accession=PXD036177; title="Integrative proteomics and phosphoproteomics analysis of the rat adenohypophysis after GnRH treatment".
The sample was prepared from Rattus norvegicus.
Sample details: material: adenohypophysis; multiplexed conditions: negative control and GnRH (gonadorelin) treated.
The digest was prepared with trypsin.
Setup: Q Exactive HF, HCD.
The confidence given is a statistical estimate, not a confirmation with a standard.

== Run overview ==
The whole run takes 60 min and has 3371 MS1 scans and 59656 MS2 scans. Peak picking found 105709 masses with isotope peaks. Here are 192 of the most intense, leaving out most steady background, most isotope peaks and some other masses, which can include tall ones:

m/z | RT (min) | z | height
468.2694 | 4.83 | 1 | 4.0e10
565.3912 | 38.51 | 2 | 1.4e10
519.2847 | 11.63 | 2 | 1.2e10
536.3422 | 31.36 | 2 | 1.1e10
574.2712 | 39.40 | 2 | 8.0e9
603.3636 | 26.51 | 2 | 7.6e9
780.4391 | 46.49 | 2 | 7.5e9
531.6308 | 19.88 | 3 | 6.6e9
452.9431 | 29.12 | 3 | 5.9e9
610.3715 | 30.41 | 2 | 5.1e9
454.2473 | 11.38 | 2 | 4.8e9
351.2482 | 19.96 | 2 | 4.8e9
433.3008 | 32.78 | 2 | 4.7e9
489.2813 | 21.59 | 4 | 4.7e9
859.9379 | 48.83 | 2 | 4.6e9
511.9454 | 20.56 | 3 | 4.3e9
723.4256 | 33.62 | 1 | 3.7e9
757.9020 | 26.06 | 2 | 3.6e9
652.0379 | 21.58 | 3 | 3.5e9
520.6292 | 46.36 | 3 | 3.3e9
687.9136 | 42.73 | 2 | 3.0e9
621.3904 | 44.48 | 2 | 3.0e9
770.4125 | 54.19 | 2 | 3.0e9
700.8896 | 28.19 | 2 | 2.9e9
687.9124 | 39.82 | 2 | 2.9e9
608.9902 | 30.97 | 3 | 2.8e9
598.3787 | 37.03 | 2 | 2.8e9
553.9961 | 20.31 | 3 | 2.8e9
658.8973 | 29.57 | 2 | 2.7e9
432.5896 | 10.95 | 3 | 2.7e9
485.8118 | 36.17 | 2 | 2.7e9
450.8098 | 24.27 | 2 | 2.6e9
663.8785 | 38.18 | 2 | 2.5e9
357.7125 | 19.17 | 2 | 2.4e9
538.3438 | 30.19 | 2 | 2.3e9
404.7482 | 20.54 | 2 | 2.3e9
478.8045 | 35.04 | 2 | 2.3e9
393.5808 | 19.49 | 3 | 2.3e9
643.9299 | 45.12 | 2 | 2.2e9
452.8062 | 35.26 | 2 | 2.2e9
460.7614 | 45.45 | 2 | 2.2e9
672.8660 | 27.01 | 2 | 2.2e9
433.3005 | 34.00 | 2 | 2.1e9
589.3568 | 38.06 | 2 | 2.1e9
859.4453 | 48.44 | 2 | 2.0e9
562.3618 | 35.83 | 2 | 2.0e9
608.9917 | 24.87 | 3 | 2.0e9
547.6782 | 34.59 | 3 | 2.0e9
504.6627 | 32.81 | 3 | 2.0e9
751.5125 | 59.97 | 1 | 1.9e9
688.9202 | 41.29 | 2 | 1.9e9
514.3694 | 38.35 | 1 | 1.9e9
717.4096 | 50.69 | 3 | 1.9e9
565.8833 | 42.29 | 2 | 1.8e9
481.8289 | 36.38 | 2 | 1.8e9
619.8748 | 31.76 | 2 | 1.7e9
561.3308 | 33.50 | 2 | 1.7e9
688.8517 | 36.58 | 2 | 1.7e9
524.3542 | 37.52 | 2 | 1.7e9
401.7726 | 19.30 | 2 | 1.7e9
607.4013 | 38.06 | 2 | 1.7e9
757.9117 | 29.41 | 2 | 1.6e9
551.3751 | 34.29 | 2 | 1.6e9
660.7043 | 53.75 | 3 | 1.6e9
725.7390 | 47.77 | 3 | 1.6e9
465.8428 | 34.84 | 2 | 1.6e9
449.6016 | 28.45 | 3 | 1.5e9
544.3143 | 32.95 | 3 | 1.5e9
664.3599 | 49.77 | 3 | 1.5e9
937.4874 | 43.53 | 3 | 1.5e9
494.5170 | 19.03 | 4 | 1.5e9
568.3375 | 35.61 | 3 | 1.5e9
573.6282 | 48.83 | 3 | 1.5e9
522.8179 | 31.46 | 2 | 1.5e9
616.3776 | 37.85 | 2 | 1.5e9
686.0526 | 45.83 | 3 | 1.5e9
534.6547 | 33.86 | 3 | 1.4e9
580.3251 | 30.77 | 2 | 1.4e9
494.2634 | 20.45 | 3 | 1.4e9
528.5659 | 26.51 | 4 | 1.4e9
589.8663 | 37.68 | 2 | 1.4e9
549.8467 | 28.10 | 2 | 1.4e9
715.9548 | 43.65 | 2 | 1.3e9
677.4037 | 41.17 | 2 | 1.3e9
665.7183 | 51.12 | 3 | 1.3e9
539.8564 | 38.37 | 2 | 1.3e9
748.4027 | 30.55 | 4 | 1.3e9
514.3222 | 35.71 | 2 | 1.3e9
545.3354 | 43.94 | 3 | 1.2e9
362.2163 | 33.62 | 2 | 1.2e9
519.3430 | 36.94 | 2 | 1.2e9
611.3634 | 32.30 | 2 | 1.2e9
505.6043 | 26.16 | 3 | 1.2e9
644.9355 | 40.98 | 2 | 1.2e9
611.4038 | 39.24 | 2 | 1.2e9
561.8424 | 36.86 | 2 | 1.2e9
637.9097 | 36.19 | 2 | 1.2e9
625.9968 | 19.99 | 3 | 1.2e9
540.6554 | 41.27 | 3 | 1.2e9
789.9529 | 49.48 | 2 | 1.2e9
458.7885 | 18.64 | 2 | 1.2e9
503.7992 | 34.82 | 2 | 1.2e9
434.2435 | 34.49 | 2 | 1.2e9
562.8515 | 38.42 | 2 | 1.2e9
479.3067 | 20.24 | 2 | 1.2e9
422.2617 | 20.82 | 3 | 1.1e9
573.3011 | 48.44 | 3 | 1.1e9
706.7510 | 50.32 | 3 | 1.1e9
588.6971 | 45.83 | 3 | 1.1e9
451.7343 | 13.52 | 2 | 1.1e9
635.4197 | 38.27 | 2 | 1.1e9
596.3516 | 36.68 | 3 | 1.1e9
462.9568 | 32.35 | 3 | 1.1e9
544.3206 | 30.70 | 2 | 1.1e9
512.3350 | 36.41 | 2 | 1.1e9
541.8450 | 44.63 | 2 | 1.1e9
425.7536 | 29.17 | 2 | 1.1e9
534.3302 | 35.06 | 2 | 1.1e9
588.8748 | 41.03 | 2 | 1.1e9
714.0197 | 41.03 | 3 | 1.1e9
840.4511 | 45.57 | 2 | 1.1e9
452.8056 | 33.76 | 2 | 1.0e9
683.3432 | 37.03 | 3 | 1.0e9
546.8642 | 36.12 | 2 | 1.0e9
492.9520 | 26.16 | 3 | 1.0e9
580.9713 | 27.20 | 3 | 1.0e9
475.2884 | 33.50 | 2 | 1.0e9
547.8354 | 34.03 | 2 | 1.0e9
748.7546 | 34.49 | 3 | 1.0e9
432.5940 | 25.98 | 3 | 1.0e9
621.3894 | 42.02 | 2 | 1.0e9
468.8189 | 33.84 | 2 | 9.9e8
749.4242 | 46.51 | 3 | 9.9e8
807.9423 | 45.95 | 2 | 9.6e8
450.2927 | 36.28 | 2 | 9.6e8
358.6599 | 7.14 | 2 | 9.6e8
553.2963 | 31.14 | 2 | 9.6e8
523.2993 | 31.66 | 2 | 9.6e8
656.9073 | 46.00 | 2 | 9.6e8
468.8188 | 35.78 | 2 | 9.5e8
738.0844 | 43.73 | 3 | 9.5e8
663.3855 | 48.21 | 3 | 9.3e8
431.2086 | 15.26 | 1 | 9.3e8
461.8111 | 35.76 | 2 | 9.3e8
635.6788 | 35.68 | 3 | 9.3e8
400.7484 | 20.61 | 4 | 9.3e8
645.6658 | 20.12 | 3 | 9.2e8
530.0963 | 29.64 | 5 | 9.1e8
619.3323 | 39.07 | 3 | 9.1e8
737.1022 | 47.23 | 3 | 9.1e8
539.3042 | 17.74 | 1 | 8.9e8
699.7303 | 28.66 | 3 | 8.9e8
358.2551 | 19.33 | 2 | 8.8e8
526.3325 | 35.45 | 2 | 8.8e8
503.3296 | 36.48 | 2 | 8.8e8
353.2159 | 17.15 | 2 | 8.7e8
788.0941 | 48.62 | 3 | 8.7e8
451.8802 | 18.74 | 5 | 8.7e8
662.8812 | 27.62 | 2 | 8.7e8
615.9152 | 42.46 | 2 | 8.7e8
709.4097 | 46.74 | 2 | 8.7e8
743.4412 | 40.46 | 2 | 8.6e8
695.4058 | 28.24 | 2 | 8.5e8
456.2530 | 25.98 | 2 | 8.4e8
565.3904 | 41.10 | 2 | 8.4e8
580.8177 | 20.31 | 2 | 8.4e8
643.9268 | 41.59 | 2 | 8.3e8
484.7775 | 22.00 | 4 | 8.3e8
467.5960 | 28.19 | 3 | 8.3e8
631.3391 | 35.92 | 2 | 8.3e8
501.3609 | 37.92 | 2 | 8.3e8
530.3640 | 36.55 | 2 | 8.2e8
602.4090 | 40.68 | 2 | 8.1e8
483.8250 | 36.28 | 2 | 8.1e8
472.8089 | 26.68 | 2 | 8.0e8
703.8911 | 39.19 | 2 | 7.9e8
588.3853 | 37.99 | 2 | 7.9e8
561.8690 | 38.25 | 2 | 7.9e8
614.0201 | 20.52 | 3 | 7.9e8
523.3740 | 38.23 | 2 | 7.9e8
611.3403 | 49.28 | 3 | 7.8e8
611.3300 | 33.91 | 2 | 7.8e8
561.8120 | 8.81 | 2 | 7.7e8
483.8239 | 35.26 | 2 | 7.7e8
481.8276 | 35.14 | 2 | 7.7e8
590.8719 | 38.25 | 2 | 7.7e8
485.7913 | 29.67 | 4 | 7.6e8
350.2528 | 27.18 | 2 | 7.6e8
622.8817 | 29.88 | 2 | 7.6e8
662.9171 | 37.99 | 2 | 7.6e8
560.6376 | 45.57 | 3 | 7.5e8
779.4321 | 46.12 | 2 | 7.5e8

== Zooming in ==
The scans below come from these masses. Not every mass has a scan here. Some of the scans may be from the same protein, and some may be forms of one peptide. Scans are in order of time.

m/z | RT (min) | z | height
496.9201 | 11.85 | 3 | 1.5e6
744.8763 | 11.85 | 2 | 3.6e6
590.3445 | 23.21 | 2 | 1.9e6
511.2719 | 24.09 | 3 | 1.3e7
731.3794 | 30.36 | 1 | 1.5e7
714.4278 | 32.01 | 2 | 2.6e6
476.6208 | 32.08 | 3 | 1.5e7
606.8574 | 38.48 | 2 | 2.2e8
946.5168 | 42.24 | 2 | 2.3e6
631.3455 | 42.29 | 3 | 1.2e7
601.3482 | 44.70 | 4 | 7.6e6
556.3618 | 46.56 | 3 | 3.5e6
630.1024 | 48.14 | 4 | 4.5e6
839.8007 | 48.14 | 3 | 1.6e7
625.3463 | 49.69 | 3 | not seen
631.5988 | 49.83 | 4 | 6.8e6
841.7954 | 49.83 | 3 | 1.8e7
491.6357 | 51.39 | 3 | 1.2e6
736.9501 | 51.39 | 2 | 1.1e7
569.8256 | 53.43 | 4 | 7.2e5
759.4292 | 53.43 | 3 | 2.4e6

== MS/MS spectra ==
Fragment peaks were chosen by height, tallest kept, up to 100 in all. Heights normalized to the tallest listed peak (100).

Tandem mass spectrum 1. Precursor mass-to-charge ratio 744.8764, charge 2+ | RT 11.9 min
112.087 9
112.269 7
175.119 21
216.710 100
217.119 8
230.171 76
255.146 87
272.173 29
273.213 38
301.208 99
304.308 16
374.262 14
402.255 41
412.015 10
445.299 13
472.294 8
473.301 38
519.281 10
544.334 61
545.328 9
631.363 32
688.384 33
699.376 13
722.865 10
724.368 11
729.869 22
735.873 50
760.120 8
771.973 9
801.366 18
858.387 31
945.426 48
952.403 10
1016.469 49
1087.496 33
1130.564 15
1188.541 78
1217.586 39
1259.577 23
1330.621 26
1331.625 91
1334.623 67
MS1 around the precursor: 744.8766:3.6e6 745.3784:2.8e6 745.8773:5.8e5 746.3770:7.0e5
Possible peptides:
#1 [TMT6plex]-ATAASGPC[Carbamidomethyl]AGGSPR	99%
Peak annotations: {"Imm-R-NH3": 112.087, "y1+": 175.119, "cleaved tag": 230.171, "y2-NH3+": 255.146, "y2+": 272.173, "a1+": 273.213, "b1+": 301.208, "a2+": 374.262, "b2+": 402.255, "a3+": 445.299, "b3+": 473.301, "b4+": 544.334, "b5+": 631.363, "b6+": 688.384, "prec-H2O++": 735.873, "y8+": 801.366, "y9+": 858.387, "y10+": 945.426, "y11+": 1016.469, "y12+": 1087.496, "b11+": 1130.564, "y13+": 1188.541, "b12+": 1217.586}

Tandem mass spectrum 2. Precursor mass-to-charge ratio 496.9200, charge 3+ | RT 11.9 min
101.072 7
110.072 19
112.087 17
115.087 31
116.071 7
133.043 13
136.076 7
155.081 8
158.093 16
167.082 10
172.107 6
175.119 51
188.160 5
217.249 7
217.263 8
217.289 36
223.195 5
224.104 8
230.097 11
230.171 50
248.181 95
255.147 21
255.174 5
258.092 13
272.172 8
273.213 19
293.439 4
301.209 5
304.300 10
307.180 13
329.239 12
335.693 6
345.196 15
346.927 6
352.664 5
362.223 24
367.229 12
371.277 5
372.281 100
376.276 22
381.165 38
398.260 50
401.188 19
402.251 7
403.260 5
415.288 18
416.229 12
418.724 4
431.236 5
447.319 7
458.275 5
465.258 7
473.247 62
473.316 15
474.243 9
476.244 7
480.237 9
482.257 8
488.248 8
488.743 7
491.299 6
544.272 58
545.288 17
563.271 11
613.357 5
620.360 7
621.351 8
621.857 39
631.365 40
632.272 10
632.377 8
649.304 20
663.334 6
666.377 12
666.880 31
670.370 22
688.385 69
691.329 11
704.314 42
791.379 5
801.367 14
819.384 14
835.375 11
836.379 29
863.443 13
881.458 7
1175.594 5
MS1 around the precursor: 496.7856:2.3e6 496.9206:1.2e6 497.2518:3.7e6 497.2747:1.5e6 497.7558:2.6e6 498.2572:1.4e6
The same neutral mass as scan 1, at another charge and at about the same time. The peaks in common include that scan's b1+, b2+, b5+, b6+, y1+, y2+ and y8+.
Possible peptides:
#1 [TMT6plex]-ATAASGPC[Carbamidomethyl]AGGSPR	99%
Peak annotations: {"Imm-R-NH3": 112.087, "Imm-C(cam)": 133.043, "y1-NH3+": 158.093, "y1+": 175.119, "cleaved tag": 230.171, "y2-NH3+": 255.147, "y2+": 272.172, "a1+": 273.213, "b1+": 301.209, "y7++": 352.664, "y8++": 401.188, "b2+": 402.251, "y4+": 416.229, "y5+": 473.247, "b5-H2O+": 613.357, "b5+": 631.365, "b6-H2O+": 670.370, "b6+": 688.385, "y7+": 704.314, "y8+": 801.367}

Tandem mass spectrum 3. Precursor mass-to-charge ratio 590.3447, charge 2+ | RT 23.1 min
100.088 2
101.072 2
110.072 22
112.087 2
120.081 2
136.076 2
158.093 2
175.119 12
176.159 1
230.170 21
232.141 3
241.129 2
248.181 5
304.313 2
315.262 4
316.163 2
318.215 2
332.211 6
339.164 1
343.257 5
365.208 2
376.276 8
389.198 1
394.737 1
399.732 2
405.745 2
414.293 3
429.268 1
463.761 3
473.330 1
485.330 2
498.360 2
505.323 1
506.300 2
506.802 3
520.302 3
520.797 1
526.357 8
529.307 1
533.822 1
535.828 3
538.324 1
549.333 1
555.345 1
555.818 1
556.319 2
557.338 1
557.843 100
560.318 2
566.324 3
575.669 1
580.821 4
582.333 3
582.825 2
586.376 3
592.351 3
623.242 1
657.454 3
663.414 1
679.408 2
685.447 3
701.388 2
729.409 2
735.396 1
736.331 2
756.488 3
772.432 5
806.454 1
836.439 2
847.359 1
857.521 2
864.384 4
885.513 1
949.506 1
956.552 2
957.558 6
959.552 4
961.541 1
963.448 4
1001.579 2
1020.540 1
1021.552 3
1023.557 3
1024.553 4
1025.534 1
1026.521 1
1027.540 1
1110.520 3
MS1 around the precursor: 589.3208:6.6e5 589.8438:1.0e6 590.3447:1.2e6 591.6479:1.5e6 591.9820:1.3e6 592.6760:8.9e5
Possible peptides:
#1 [TMT6plex]-LAATVATM[Oxidation]R as its M+1 isotope	90%
Peak annotations: {"Imm-R-NH3": 112.087, "y1-NH3+": 158.093, "y1+": 175.119, "cleaved tag": 230.170, "a1+": 315.262, "y6-NH3++": 339.164, "b1+": 343.257, "b2+": 414.293, "b3+": 485.330, "y5-CH4SO+": 529.307, "prec-CH4SO++": 557.843, "b4+": 586.376, "a5+": 657.454, "b5+": 685.447, "b6+": 756.488, "y8-CH4SO+": 772.432, "y8+": 836.439, "b7+": 857.521}

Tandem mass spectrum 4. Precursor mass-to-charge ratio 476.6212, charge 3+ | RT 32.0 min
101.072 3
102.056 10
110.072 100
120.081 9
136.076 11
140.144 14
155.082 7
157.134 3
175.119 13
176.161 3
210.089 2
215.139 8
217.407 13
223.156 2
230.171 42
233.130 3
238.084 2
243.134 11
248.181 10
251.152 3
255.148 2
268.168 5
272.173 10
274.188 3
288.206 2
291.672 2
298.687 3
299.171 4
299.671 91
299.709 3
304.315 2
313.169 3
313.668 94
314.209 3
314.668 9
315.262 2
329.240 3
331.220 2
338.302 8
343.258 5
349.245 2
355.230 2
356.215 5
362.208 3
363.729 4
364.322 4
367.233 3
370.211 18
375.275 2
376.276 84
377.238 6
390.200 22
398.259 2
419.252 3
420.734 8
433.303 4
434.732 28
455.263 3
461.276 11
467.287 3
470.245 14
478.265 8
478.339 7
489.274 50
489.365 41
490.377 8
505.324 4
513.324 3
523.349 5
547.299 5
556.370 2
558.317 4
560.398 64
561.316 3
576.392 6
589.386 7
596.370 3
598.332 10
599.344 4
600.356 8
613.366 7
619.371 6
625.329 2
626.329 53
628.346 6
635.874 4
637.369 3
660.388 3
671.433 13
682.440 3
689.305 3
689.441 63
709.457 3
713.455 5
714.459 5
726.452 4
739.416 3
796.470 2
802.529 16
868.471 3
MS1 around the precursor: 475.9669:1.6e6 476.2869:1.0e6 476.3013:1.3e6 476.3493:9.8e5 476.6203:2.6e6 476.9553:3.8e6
Possible peptides:
#1 [TMT6plex]-C[Carbamidomethyl]VHLEALK[TMT6plex]	99%
Peak annotations: {"Imm-E": 102.056, "Imm-H": 110.072, "int. LE-CO": 215.139, "int. HL-CO": 223.156, "cleaved tag": 230.171, "int. LE": 243.134, "int. HL": 251.152, "b3++": 313.668, "a1+": 362.208, "b4++": 370.211, "y1+": 376.276, "b1+": 390.200, "b5++": 434.732, "a2+": 461.276, "b6++": 470.245, "b2+": 489.274, "y2+": 489.365, "y3+": 560.398, "a3+": 598.332, "b3+": 626.329, "y4-H2O+": 671.433, "y4+": 689.441, "b4+": 739.416, "y5+": 802.529, "b5+": 868.471}

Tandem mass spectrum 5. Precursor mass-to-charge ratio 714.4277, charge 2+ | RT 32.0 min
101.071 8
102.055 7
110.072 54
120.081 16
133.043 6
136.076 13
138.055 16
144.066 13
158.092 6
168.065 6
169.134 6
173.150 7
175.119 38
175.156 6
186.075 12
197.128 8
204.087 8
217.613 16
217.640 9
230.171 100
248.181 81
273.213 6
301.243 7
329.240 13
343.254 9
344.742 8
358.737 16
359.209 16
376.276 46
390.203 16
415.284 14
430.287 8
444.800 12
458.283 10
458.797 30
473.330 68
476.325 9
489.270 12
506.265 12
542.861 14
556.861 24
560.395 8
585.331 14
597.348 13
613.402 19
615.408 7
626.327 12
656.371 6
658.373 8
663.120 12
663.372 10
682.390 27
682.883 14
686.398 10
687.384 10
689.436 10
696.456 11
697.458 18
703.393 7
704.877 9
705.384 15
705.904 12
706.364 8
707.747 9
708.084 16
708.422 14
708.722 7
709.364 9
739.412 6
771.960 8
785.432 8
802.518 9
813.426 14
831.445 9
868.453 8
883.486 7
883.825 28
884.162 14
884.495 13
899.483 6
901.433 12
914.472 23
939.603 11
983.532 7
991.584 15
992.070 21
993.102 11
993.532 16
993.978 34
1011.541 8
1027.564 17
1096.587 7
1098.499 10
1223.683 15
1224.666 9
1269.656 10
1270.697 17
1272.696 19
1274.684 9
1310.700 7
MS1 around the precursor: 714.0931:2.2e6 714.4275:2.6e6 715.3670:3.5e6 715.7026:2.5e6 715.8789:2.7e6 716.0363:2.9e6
The same neutral mass as scan 4, in a different charge state and at about the same time. Shared peaks include scan 4's b2+, b3+, b4+, b5+, y1+, y3+, y4+ and y5+.
Possible peptides:
#1 [TMT6plex]-C[Carbamidomethyl]VHLEALK[TMT6plex]	90%
Peak annotations: {"Imm-E": 102.055, "Imm-H": 110.072, "Imm-C(cam)": 133.043, "cleaved tag": 230.171, "y1+": 376.276, "b1+": 390.203, "b2+": 489.270, "y3+": 560.395, "b3+": 626.327, "y4+": 689.436, "prec-NH3++": 705.904, "b4+": 739.412, "y5+": 802.518, "b5+": 868.453}

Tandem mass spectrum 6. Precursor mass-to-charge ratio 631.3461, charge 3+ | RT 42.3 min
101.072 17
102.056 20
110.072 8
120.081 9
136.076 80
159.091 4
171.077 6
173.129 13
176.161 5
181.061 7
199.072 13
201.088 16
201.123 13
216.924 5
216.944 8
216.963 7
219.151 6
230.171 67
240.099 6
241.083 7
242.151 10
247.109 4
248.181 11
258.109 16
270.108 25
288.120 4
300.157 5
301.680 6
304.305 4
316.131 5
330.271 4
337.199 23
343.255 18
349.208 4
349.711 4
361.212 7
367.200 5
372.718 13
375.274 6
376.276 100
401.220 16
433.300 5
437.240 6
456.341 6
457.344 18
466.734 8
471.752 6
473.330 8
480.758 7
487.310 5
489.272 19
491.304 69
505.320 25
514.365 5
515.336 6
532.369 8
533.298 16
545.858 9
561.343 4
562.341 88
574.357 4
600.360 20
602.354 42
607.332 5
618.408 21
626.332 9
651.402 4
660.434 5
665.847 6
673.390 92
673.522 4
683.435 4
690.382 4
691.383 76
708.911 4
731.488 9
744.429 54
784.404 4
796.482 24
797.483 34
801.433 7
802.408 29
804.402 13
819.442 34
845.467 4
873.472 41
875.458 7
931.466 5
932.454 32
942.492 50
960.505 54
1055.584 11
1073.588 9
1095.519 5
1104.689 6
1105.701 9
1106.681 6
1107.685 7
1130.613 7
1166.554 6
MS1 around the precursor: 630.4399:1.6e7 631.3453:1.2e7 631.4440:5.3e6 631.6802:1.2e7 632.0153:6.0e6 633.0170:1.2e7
Possible peptides:
#1 [TMT6plex]-MQLAAESLQEADK[TMT6plex]	99%
Peak annotations: {"Imm-Q": 101.072, "Imm-E": 102.056, "int. SL-CO": 173.129, "int. AE": 201.088, "int. SL": 201.123, "cleaved tag": 230.171, "int. QE-H2O": 240.099, "int. QL": 242.151, "int. QE": 258.109, "int. AES-H2O": 270.108, "int. AES": 288.120, "b1+": 361.212, "y1+": 376.276, "y5-H2O++": 401.220, "b2+": 489.272, "y2+": 491.304, "y3+": 562.341, "a3+": 574.357, "b3+": 602.354, "b4+": 673.390, "y4+": 691.383, "b5+": 744.429, "y5-H2O+": 801.433, "y5-NH3+": 802.408, "y5+": 819.442, "b6+": 873.472, "b7-H2O+": 942.492, "b7+": 960.505, "b8-H2O+": 1055.584, "b8+": 1073.588}

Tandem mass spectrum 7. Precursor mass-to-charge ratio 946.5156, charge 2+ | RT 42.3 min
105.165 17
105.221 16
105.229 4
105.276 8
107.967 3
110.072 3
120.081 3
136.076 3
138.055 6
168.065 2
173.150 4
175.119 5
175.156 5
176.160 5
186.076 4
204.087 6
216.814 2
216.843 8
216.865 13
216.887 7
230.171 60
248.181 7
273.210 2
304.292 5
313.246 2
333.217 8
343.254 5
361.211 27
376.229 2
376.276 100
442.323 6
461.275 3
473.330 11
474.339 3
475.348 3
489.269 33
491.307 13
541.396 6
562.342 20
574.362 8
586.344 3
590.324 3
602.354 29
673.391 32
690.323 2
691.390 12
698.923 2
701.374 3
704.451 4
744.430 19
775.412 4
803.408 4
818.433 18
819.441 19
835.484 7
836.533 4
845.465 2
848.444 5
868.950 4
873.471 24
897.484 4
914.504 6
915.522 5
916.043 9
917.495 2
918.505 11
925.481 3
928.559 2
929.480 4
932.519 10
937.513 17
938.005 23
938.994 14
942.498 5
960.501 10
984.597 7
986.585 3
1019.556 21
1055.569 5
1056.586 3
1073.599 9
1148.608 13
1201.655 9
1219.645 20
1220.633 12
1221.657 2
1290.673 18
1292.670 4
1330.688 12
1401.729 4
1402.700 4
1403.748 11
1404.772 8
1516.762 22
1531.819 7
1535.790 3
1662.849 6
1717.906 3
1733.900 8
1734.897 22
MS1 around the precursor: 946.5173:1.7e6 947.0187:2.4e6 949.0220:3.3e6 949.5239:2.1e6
Same neutral mass as scan 6, at another charge and at about the same time. Recurring here: that scan's b6+, b7+, b8+, y1+, y2+, y3+, y4+ and y5+.
Possible peptides:
#1 [TMT6plex]-MQLAAESLQEADK[TMT6plex]	99%
Peak annotations: {"cleaved tag": 230.171, "a1+": 333.217, "b1+": 361.211, "y1+": 376.276, "a2+": 461.275, "b2+": 489.269, "y2+": 491.307, "y3+": 562.342, "a3+": 574.362, "b3+": 602.354, "b4+": 673.391, "y4+": 691.390, "b5+": 744.430, "y5+": 819.441, "b6+": 873.471, "y6-H2O+": 914.504, "y6+": 932.519, "prec-H2O++": 937.513, "prec-NH3++": 938.005, "b7-H2O+": 942.498, "b7+": 960.501, "y7+": 1019.556, "b8-H2O+": 1055.569, "b8+": 1073.599, "y8+": 1148.608, "b9+": 1201.655, "y9+": 1219.645, "y10+": 1290.673, "b10+": 1330.688, "b11+": 1401.729, "y11+": 1403.748, "b12+": 1516.762, "y12+": 1531.819}

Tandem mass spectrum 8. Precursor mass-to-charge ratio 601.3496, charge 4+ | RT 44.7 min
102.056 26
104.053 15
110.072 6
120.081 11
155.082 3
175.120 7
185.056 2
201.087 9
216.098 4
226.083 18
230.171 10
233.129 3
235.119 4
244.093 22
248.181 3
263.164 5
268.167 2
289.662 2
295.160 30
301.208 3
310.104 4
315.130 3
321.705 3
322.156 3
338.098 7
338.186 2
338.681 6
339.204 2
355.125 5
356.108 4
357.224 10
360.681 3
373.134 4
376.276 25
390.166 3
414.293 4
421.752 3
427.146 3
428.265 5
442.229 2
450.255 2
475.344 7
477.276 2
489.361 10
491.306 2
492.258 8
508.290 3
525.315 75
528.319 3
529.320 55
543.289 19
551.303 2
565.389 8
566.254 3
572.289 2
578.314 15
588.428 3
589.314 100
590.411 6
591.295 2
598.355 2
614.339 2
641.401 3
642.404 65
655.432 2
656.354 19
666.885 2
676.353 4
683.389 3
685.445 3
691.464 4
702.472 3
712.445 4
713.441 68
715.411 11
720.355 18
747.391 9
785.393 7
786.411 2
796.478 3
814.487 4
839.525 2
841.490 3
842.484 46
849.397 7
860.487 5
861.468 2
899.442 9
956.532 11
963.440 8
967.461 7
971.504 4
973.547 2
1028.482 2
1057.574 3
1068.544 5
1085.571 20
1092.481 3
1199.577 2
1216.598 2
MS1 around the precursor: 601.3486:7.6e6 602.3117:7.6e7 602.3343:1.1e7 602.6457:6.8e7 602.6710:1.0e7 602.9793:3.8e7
Possible peptides:
#1 [TMT6plex]-GLEM[Oxidation]ALLPHLQDHNLVK[TMT6plex]	99%
Peak annotations: {"Imm-E": 102.056, "Imm-M": 104.053, "Imm-H": 110.072, "cleaved tag": 230.171, "y1+": 376.276, "y2+": 475.344, "y10+++": 477.276, "b3+": 529.320, "y3+": 588.428, "y8++": 598.355, "y9++": 666.885, "b4+": 676.353, "b5-CH4SO+": 683.389, "y4-NH3+": 685.445, "y4+": 702.472, "y10++": 715.411, "b5+": 747.391, "b6-CH4SO+": 796.478, "y5+": 839.525}

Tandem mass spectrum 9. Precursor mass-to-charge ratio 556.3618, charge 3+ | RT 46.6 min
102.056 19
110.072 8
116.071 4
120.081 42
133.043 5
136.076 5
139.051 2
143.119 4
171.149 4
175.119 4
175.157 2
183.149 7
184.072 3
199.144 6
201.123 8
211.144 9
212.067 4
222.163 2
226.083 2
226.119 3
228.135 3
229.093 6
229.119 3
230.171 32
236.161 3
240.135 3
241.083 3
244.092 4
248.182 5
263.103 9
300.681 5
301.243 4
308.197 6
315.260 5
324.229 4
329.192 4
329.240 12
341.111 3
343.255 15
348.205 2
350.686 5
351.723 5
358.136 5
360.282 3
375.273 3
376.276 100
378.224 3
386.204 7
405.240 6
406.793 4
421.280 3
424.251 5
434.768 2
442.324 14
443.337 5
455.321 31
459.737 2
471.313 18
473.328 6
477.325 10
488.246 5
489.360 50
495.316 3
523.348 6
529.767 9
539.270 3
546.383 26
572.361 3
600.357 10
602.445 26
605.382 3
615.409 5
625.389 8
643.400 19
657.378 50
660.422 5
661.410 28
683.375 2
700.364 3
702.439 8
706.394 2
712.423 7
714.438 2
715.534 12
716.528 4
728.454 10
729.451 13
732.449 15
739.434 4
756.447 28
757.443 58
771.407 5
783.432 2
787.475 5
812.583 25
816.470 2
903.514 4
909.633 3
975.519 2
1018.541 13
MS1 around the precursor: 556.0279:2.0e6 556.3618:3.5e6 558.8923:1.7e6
Possible peptides:
#1 [TMT6plex]-VLNSNPPLIIK[TMT6plex] as its M+1 isotope	99%
Peak annotations: {"cleaved tag": 230.171, "a1+": 301.243, "int. PPL": 308.197, "int. PLI": 324.229, "b1+": 329.240, "y1+": 376.276, "y5++": 406.793, "int. PPLI": 421.280, "b2+": 442.324, "y6++": 455.321, "y2+": 489.360, "y3+": 602.445, "a4+": 615.409, "b4-H2O+": 625.389, "b4+": 643.400, "y10-H2O++": 660.422, "y4+": 715.534, "a5+": 729.451, "b5-H2O+": 739.434, "b5+": 757.443, "y5+": 812.583, "y6+": 909.633}

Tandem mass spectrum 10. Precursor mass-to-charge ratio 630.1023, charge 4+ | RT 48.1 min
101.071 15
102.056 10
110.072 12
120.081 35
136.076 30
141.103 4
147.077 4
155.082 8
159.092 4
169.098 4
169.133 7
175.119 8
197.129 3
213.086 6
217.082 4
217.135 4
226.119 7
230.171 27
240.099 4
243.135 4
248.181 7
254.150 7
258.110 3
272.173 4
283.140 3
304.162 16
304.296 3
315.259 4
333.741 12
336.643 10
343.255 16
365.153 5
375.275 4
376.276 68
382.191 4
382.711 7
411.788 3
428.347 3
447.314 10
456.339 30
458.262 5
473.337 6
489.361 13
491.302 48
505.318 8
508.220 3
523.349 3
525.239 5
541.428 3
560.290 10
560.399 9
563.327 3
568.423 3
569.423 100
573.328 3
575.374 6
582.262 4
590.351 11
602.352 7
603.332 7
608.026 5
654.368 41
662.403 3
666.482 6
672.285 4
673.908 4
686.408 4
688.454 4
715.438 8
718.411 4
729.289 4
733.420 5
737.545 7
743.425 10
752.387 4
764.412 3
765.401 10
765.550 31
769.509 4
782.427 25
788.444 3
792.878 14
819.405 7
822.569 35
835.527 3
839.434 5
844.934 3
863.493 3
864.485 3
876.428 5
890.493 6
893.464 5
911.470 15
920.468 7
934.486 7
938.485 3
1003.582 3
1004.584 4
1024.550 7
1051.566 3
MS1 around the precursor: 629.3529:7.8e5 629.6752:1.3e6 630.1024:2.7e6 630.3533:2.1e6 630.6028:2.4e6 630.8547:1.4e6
Possible peptides:
#1 [TMT6plex]-LILPVGPAGGNQM[Oxidation]LEQYDK[TMT6plex]	99%
Peak annotations: {"Imm-Q": 101.071, "Imm-E": 102.056, "Imm-Y": 136.076, "int. PA-CO": 141.103, "int. GP": 155.082, "int. PA": 169.098, "int. PV-CO": 169.133, "int. PV": 197.129, "int. GPA": 226.119, "cleaved tag": 230.171, "int. EQ-H2O": 240.099, "int. LE": 243.135, "int. PVG": 254.150, "int. EQ": 258.110, "int. GPAG": 283.140, "a1+": 315.259, "b1+": 343.255, "y1+": 376.276, "y4-H2O++": 382.711, "a2+": 428.347, "b2+": 456.339, "y2+": 491.302, "int. PAGGNQ": 525.239, "a3+": 541.428, "b3+": 569.423, "y3+": 654.368, "b4+": 666.482, "a5+": 737.545, "y4-H2O+": 764.412, "y4-NH3+": 765.401, "b5+": 765.550, "y4+": 782.427, "b6+": 822.569, "y5-H2O+": 893.464, "y5+": 911.470, "y6+": 1024.550}

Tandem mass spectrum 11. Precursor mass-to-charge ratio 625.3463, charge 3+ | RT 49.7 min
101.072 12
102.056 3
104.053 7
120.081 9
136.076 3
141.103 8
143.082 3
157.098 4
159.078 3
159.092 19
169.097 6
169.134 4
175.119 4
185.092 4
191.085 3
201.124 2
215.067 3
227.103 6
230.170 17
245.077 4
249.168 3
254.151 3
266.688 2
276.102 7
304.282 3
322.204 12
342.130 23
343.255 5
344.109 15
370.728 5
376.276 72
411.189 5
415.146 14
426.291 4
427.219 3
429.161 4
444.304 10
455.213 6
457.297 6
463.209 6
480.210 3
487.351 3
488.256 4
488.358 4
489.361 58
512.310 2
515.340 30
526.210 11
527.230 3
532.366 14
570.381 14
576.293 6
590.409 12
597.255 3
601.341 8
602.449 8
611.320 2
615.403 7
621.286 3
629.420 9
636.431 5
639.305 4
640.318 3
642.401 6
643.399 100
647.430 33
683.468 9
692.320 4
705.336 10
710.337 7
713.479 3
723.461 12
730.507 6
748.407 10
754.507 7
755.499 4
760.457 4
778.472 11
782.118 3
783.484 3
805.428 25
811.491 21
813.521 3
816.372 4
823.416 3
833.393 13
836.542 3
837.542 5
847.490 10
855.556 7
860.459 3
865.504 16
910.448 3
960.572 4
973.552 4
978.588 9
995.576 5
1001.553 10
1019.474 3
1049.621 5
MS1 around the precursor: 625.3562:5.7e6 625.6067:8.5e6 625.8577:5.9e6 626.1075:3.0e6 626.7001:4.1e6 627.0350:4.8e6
Possible peptides:
#1 [TMT6plex]-VQLLATWQELC[Carbamidomethyl]QR	90%
Peak annotations: {"Imm-Q": 101.072, "Imm-E": 102.056, "Imm-W": 159.092, "y1+": 175.119, "cleaved tag": 230.170, "b2+": 457.297, "y3+": 463.209, "b3+": 570.381, "y4+": 576.293, "b4+": 683.468, "y5+": 705.336, "b5+": 754.507, "y6-NH3+": 816.372, "y6+": 833.393, "b6-H2O+": 837.542, "b6+": 855.556, "y7+": 1019.474}
Probably mixed in: [TMT6plex]-LTAQPAPSPEDLALSMGTIK[TMT6plex], 4+, precursor 625.36. Ions: y1+ 376.276, b2+ 444.304, y2+ 489.361, b3+ 515.340, y3+ 590.409, b4+ 643.399, y4+ 647.430, y5+ 778.472, b6+ 811.491, y6+ 865.504, y7+ 978.588, b8+ 995.576, y8+ 1049.621

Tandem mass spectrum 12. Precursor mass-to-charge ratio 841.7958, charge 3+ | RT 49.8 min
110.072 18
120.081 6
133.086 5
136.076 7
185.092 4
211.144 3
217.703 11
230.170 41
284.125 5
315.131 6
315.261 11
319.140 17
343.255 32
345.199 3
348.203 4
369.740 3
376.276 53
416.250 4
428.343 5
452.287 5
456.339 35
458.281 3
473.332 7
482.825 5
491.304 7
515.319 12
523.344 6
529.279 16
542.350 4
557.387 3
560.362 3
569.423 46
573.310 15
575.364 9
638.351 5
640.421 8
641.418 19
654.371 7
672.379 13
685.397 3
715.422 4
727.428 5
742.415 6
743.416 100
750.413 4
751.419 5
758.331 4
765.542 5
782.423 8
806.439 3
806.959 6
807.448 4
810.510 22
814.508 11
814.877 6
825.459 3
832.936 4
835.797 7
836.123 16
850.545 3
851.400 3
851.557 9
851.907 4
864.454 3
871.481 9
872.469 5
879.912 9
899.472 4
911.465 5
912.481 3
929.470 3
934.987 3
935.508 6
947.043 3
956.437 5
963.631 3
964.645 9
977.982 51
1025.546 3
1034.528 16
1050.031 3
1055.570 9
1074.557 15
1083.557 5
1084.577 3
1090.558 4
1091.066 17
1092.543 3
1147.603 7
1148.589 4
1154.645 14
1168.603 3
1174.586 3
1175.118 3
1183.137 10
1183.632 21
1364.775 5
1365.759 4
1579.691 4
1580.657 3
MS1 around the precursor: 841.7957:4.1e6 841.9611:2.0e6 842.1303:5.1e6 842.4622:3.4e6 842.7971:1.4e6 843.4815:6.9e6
Against scan 10, the neutral mass is about 5.99 Da heavier. Shared peaks include that scan's b1+, b2+, b3+, b5+, y1+, y2+, y3+ and y4+.
Possible peptides:
#1 [TMT6plex]-LILPVGPAGGNQMLEQYDK[TMT6plex] with a sodium ion in place of a proton (+21.982 Da) (unlocalised)	90%
Peak annotations: {"Imm-Y": 136.076, "cleaved tag": 230.170, "a1+": 315.261, "b1+": 343.255, "y1+": 376.276, "a2+": 428.343, "b2+": 456.339, "y2+": 491.304, "b3+": 569.423, "y3+": 654.371, "b5+": 765.542, "y4+": 782.423, "prec-H2O+++": 835.797, "prec-NH3+++": 836.123, "y13++": 851.400, "y13++ isotope": 851.907, "y14++": 879.912, "y15++": 929.470, "y16++": 977.982, "y17++": 1034.528, "y18++": 1091.066}

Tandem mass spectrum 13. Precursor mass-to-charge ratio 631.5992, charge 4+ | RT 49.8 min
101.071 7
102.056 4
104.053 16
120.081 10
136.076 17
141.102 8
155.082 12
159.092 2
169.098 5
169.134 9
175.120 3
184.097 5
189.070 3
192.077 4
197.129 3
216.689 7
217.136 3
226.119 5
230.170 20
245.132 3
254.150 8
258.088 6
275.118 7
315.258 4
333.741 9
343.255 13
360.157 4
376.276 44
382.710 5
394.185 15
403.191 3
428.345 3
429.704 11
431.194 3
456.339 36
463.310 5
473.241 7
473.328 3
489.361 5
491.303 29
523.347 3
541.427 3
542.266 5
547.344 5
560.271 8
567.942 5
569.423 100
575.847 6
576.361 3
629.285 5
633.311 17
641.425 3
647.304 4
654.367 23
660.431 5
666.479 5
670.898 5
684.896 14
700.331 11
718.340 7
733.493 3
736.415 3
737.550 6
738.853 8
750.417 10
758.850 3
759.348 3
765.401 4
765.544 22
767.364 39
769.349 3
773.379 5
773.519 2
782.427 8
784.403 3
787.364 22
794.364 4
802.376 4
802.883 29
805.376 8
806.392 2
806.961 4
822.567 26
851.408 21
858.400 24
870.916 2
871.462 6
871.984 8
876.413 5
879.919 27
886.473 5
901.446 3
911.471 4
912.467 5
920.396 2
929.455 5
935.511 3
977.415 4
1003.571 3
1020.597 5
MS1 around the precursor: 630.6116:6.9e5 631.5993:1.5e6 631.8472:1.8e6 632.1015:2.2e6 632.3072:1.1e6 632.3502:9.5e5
The same neutral mass as scan 12, at another charge and at about the same time. Shared peaks include scan 12's b5+, y1+, y2+, y3+, y4+, y13++, y14++ and y15++.
Possible peptides:
#1 [TMT6plex]-LILPVGPAGGNQMLEQYDK[TMT6plex] with a sodium ion in place of a proton (+21.982 Da); the site is not settled	90%
Peak annotations: {"Imm-Q": 101.071, "Imm-M": 104.053, "Imm-Y": 136.076, "int. PA-CO": 141.102, "int. GP": 155.082, "int. PA": 169.098, "int. PV-CO": 169.134, "int. PV": 197.129, "int. ML-CO": 217.136, "int. GPA": 226.119, "cleaved tag": 230.170, "int. ML": 245.132, "int. PVG": 254.150, "a1+": 315.258, "b1+": 343.255, "y1+": 376.276, "y4-H2O++": 382.710, "a2+": 428.345, "b2+": 456.339, "y2+": 491.303, "a3+": 541.427, "b3+": 569.423, "y3+": 654.367, "b4+": 666.479, "a5+": 737.550, "y10++": 738.853, "y11-NH3++": 758.850, "y11-NH3++ isotope": 759.348, "y4-NH3+": 765.401, "b5+": 765.544, "y11++": 767.364, "y4+": 782.427, "y12-NH3++": 794.364, "y12++": 802.883, "b6+": 822.567, "y13++": 851.408, "y14-H2O++": 870.916, "y14++": 879.919, "y15++": 929.455}

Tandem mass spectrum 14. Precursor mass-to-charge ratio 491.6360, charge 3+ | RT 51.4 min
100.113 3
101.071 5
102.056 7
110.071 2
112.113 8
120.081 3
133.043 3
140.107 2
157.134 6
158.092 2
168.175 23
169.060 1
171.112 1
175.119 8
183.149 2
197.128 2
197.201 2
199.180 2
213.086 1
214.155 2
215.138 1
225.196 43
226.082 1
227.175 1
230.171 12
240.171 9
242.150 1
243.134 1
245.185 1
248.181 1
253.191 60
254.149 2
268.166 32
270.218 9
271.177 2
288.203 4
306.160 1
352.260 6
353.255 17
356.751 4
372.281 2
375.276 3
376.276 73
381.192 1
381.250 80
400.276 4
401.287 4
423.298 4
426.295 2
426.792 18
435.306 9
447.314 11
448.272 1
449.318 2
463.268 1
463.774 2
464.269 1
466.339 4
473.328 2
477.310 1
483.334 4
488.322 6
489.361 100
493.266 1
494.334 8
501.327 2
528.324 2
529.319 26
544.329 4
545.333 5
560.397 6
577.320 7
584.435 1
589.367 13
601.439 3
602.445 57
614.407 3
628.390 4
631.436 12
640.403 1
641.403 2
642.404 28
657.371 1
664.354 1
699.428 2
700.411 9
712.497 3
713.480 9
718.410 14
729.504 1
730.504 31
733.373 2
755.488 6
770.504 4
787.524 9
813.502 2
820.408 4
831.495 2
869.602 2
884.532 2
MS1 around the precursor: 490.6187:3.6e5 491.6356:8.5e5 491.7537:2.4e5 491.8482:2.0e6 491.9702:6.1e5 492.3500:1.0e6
Possible peptides:
#1 [TMT6plex]-GLELLETSLLR	90%
Peak annotations: {"Imm-E": 102.056, "y1-NH3+": 158.092, "y1+": 175.119, "cleaved tag": 230.171, "y2-NH3+": 271.177, "y2+": 288.203, "a2+": 372.281, "b2+": 400.276, "y3+": 401.287, "y4+": 488.322, "a3+": 501.327, "b3+": 529.319, "y5+": 589.367, "a4+": 614.407, "b4+": 642.404, "y6+": 718.410, "b5+": 755.488, "y7+": 831.495, "b6+": 884.532}

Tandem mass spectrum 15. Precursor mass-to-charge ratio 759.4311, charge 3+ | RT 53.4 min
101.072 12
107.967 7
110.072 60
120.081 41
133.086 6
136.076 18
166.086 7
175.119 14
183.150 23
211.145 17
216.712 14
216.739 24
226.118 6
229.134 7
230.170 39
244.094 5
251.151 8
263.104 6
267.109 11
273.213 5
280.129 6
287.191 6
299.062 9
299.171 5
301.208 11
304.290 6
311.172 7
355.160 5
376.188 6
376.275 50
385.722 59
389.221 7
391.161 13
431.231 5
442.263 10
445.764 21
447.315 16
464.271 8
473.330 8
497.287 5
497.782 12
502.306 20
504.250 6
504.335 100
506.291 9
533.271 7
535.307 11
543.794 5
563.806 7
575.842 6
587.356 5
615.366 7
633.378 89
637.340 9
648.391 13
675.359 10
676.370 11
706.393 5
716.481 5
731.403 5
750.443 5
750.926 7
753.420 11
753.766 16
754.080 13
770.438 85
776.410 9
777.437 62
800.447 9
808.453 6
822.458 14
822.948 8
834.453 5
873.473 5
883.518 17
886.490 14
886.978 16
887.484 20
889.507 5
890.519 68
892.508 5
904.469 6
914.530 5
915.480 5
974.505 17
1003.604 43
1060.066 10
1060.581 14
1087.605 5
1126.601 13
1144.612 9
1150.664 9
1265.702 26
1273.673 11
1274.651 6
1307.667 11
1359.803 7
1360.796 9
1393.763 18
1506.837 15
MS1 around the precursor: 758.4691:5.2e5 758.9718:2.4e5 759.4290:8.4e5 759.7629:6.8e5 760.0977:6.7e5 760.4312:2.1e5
Possible peptides:
#1 [TMT6plex]-AYALELLFDQLHEGAK[TMT6plex]	99%
Peak annotations: {"Imm-Q": 101.072, "Imm-H": 110.072, "Imm-F": 120.081, "Imm-Y": 136.076, "cleaved tag": 230.170, "int. DQ": 244.094, "int. LH": 251.151, "int. FD": 263.104, "int. HE": 267.109, "a1+": 273.213, "b1+": 301.208, "int. LFD": 376.188, "y1+": 376.275, "y5++": 385.722, "int. FDQ": 391.161, "y6++": 442.263, "y2+": 447.315, "b2+": 464.271, "y7-H2O++": 497.287, "y7-NH3++": 497.782, "y3+": 504.335, "y7++": 506.291, "b3+": 535.307, "y8++": 563.806, "y4-H2O+": 615.366, "y4+": 633.378, "y9++": 637.340, "b4+": 648.391, "prec-H2O+++": 753.420, "y5+": 770.438, "b5+": 777.437, "b12++": 822.458, "y6+": 883.518, "b13++": 886.978, "b13++ isotope": 887.484, "b6+": 890.519, "b14++": 915.480, "b7+": 1003.604, "y8+": 1126.601, "b8+": 1150.664, "b9+": 1265.702, "y9+": 1273.673, "b10+": 1393.763, "b11+": 1506.837}

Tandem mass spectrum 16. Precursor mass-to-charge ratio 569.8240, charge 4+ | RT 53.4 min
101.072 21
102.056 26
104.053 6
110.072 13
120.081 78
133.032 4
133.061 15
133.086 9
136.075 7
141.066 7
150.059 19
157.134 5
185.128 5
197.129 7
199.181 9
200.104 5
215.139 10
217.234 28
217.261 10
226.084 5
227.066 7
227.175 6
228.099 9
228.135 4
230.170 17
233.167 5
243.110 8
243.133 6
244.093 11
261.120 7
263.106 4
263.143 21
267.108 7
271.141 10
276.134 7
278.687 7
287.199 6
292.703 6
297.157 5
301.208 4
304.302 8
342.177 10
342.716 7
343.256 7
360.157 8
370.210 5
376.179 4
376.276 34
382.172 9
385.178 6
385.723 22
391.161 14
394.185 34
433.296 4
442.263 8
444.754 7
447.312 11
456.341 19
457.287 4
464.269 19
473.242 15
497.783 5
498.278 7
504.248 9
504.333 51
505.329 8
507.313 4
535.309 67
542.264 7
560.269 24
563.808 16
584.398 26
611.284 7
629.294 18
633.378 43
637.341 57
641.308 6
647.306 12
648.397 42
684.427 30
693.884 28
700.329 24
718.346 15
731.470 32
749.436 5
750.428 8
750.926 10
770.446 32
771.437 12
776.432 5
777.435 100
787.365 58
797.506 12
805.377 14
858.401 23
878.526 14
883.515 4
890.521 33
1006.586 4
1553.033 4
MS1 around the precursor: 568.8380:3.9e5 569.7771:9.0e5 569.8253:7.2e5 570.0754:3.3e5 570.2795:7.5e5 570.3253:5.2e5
The same neutral mass as scan 15, in a different charge state and at about the same time. The peaks in common include that scan's y2+, y3+, y4+, y5++, y6+, y6++, y8++ and y9++.
Possible peptides:
#1 [TMT6plex]-AYALELLFDQLHEGAK[TMT6plex]	99%
Peak annotations: {"Imm-Q": 101.072, "Imm-E": 102.056, "Imm-H": 110.072, "Imm-F": 120.081, "Imm-Y": 136.075, "int. AL-CO": 157.134, "int. AL": 185.128, "int. LL-CO": 199.181, "int. LE-CO": 215.139, "int. LL": 227.175, "cleaved tag": 230.170, "int. LE": 243.133, "int. DQ": 244.093, "int. HE": 267.108, "b1+": 301.208, "y1+": 376.276, "y5++": 385.723, "int. FDQ": 391.161, "y6++": 442.263, "y2+": 447.312, "b2+": 464.269, "y7-NH3++": 497.783, "int. LFDQ": 504.248, "y3+": 504.333, "a3+": 507.313, "b3+": 535.309, "y8++": 563.808, "y4+": 633.378, "y9++": 637.341, "b4+": 648.397, "y10++": 693.884, "a5+": 749.436, "y11++": 750.428, "y11++ isotope": 750.926, "b5+": 777.435, "y6+": 883.515, "b6+": 890.521}

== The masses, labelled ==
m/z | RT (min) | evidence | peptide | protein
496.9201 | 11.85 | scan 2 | [TMT6plex]-ATAASGPC[Carbamidomethyl]AGGSPR | Ndc1
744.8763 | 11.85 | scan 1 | [TMT6plex]-ATAASGPC[Carbamidomethyl]AGGSPR | Ndc1
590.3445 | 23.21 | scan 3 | [TMT6plex]-LAATVATM[Oxidation]R as its M+1 isotope | Cog7
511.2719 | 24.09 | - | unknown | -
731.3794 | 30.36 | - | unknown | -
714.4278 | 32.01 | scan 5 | [TMT6plex]-C[Carbamidomethyl]VHLEALK[TMT6plex] | Cog7
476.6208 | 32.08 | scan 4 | [TMT6plex]-C[Carbamidomethyl]VHLEALK[TMT6plex] | Cog7
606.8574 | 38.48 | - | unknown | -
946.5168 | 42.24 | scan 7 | [TMT6plex]-MQLAAESLQEADK[TMT6plex] | Cog7
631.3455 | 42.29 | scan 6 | [TMT6plex]-MQLAAESLQEADK[TMT6plex] | Cog7
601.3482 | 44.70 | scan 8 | [TMT6plex]-GLEM[Oxidation]ALLPHLQDHNLVK[TMT6plex] | Cog7
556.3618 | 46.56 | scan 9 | [TMT6plex]-VLNSNPPLIIK[TMT6plex] as its M+1 isotope | Ndc1
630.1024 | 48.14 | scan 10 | [TMT6plex]-LILPVGPAGGNQM[Oxidation]LEQYDK[TMT6plex] | Pcmt1
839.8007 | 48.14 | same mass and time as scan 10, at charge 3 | [TMT6plex]-LILPVGPAGGNQM[Oxidation]LEQYDK[TMT6plex] | Pcmt1
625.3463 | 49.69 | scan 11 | [TMT6plex]-VQLLATWQELC[Carbamidomethyl]QR | Cog7
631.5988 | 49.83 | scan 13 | [TMT6plex]-LILPVGPAGGNQMLEQYDK[TMT6plex] + a sodium ion in place of a proton (+21.982 Da) (site open) | Pcmt1
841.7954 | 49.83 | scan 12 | [TMT6plex]-LILPVGPAGGNQMLEQYDK[TMT6plex] and a sodium ion in place of a proton (+21.982 Da), position not fixed by the fragments | Pcmt1
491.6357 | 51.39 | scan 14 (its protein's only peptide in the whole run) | [TMT6plex]-GLELLETSLLR | Glmn (rests on one peptide)
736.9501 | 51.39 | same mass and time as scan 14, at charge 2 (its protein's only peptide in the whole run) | [TMT6plex]-GLELLETSLLR | Glmn (rests on one peptide)
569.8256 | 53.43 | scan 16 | [TMT6plex]-AYALELLFDQLHEGAK[TMT6plex] | Pcmt1
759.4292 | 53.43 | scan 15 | [TMT6plex]-AYALELLFDQLHEGAK[TMT6plex] | Pcmt1

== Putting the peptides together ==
- Scans 1, 2 and 9: 2 peptides of Nucleoporin NDC1 (Ndc1, Q6AXN4). These scans cover residues 2-15 and 319-329 of its 673 residues.
- Scans 3, 4, 5, 6, 7, 8 and 11: 5 peptides of Conserved oligomeric Golgi complex subunit 7 (Cog7, Q3T1G7). These scans cover residues 118-130, 174-181, 230-242, 327-343 and 758-766 of its 770 residues.
- Scans 10, 12, 13, 15 and 16: 2 peptides of Protein-L-isoaspartate(D-aspartate) O-methyltransferase (Pcmt1, P22062). These scans cover residues 66-81 and 179-197 of its 227 residues.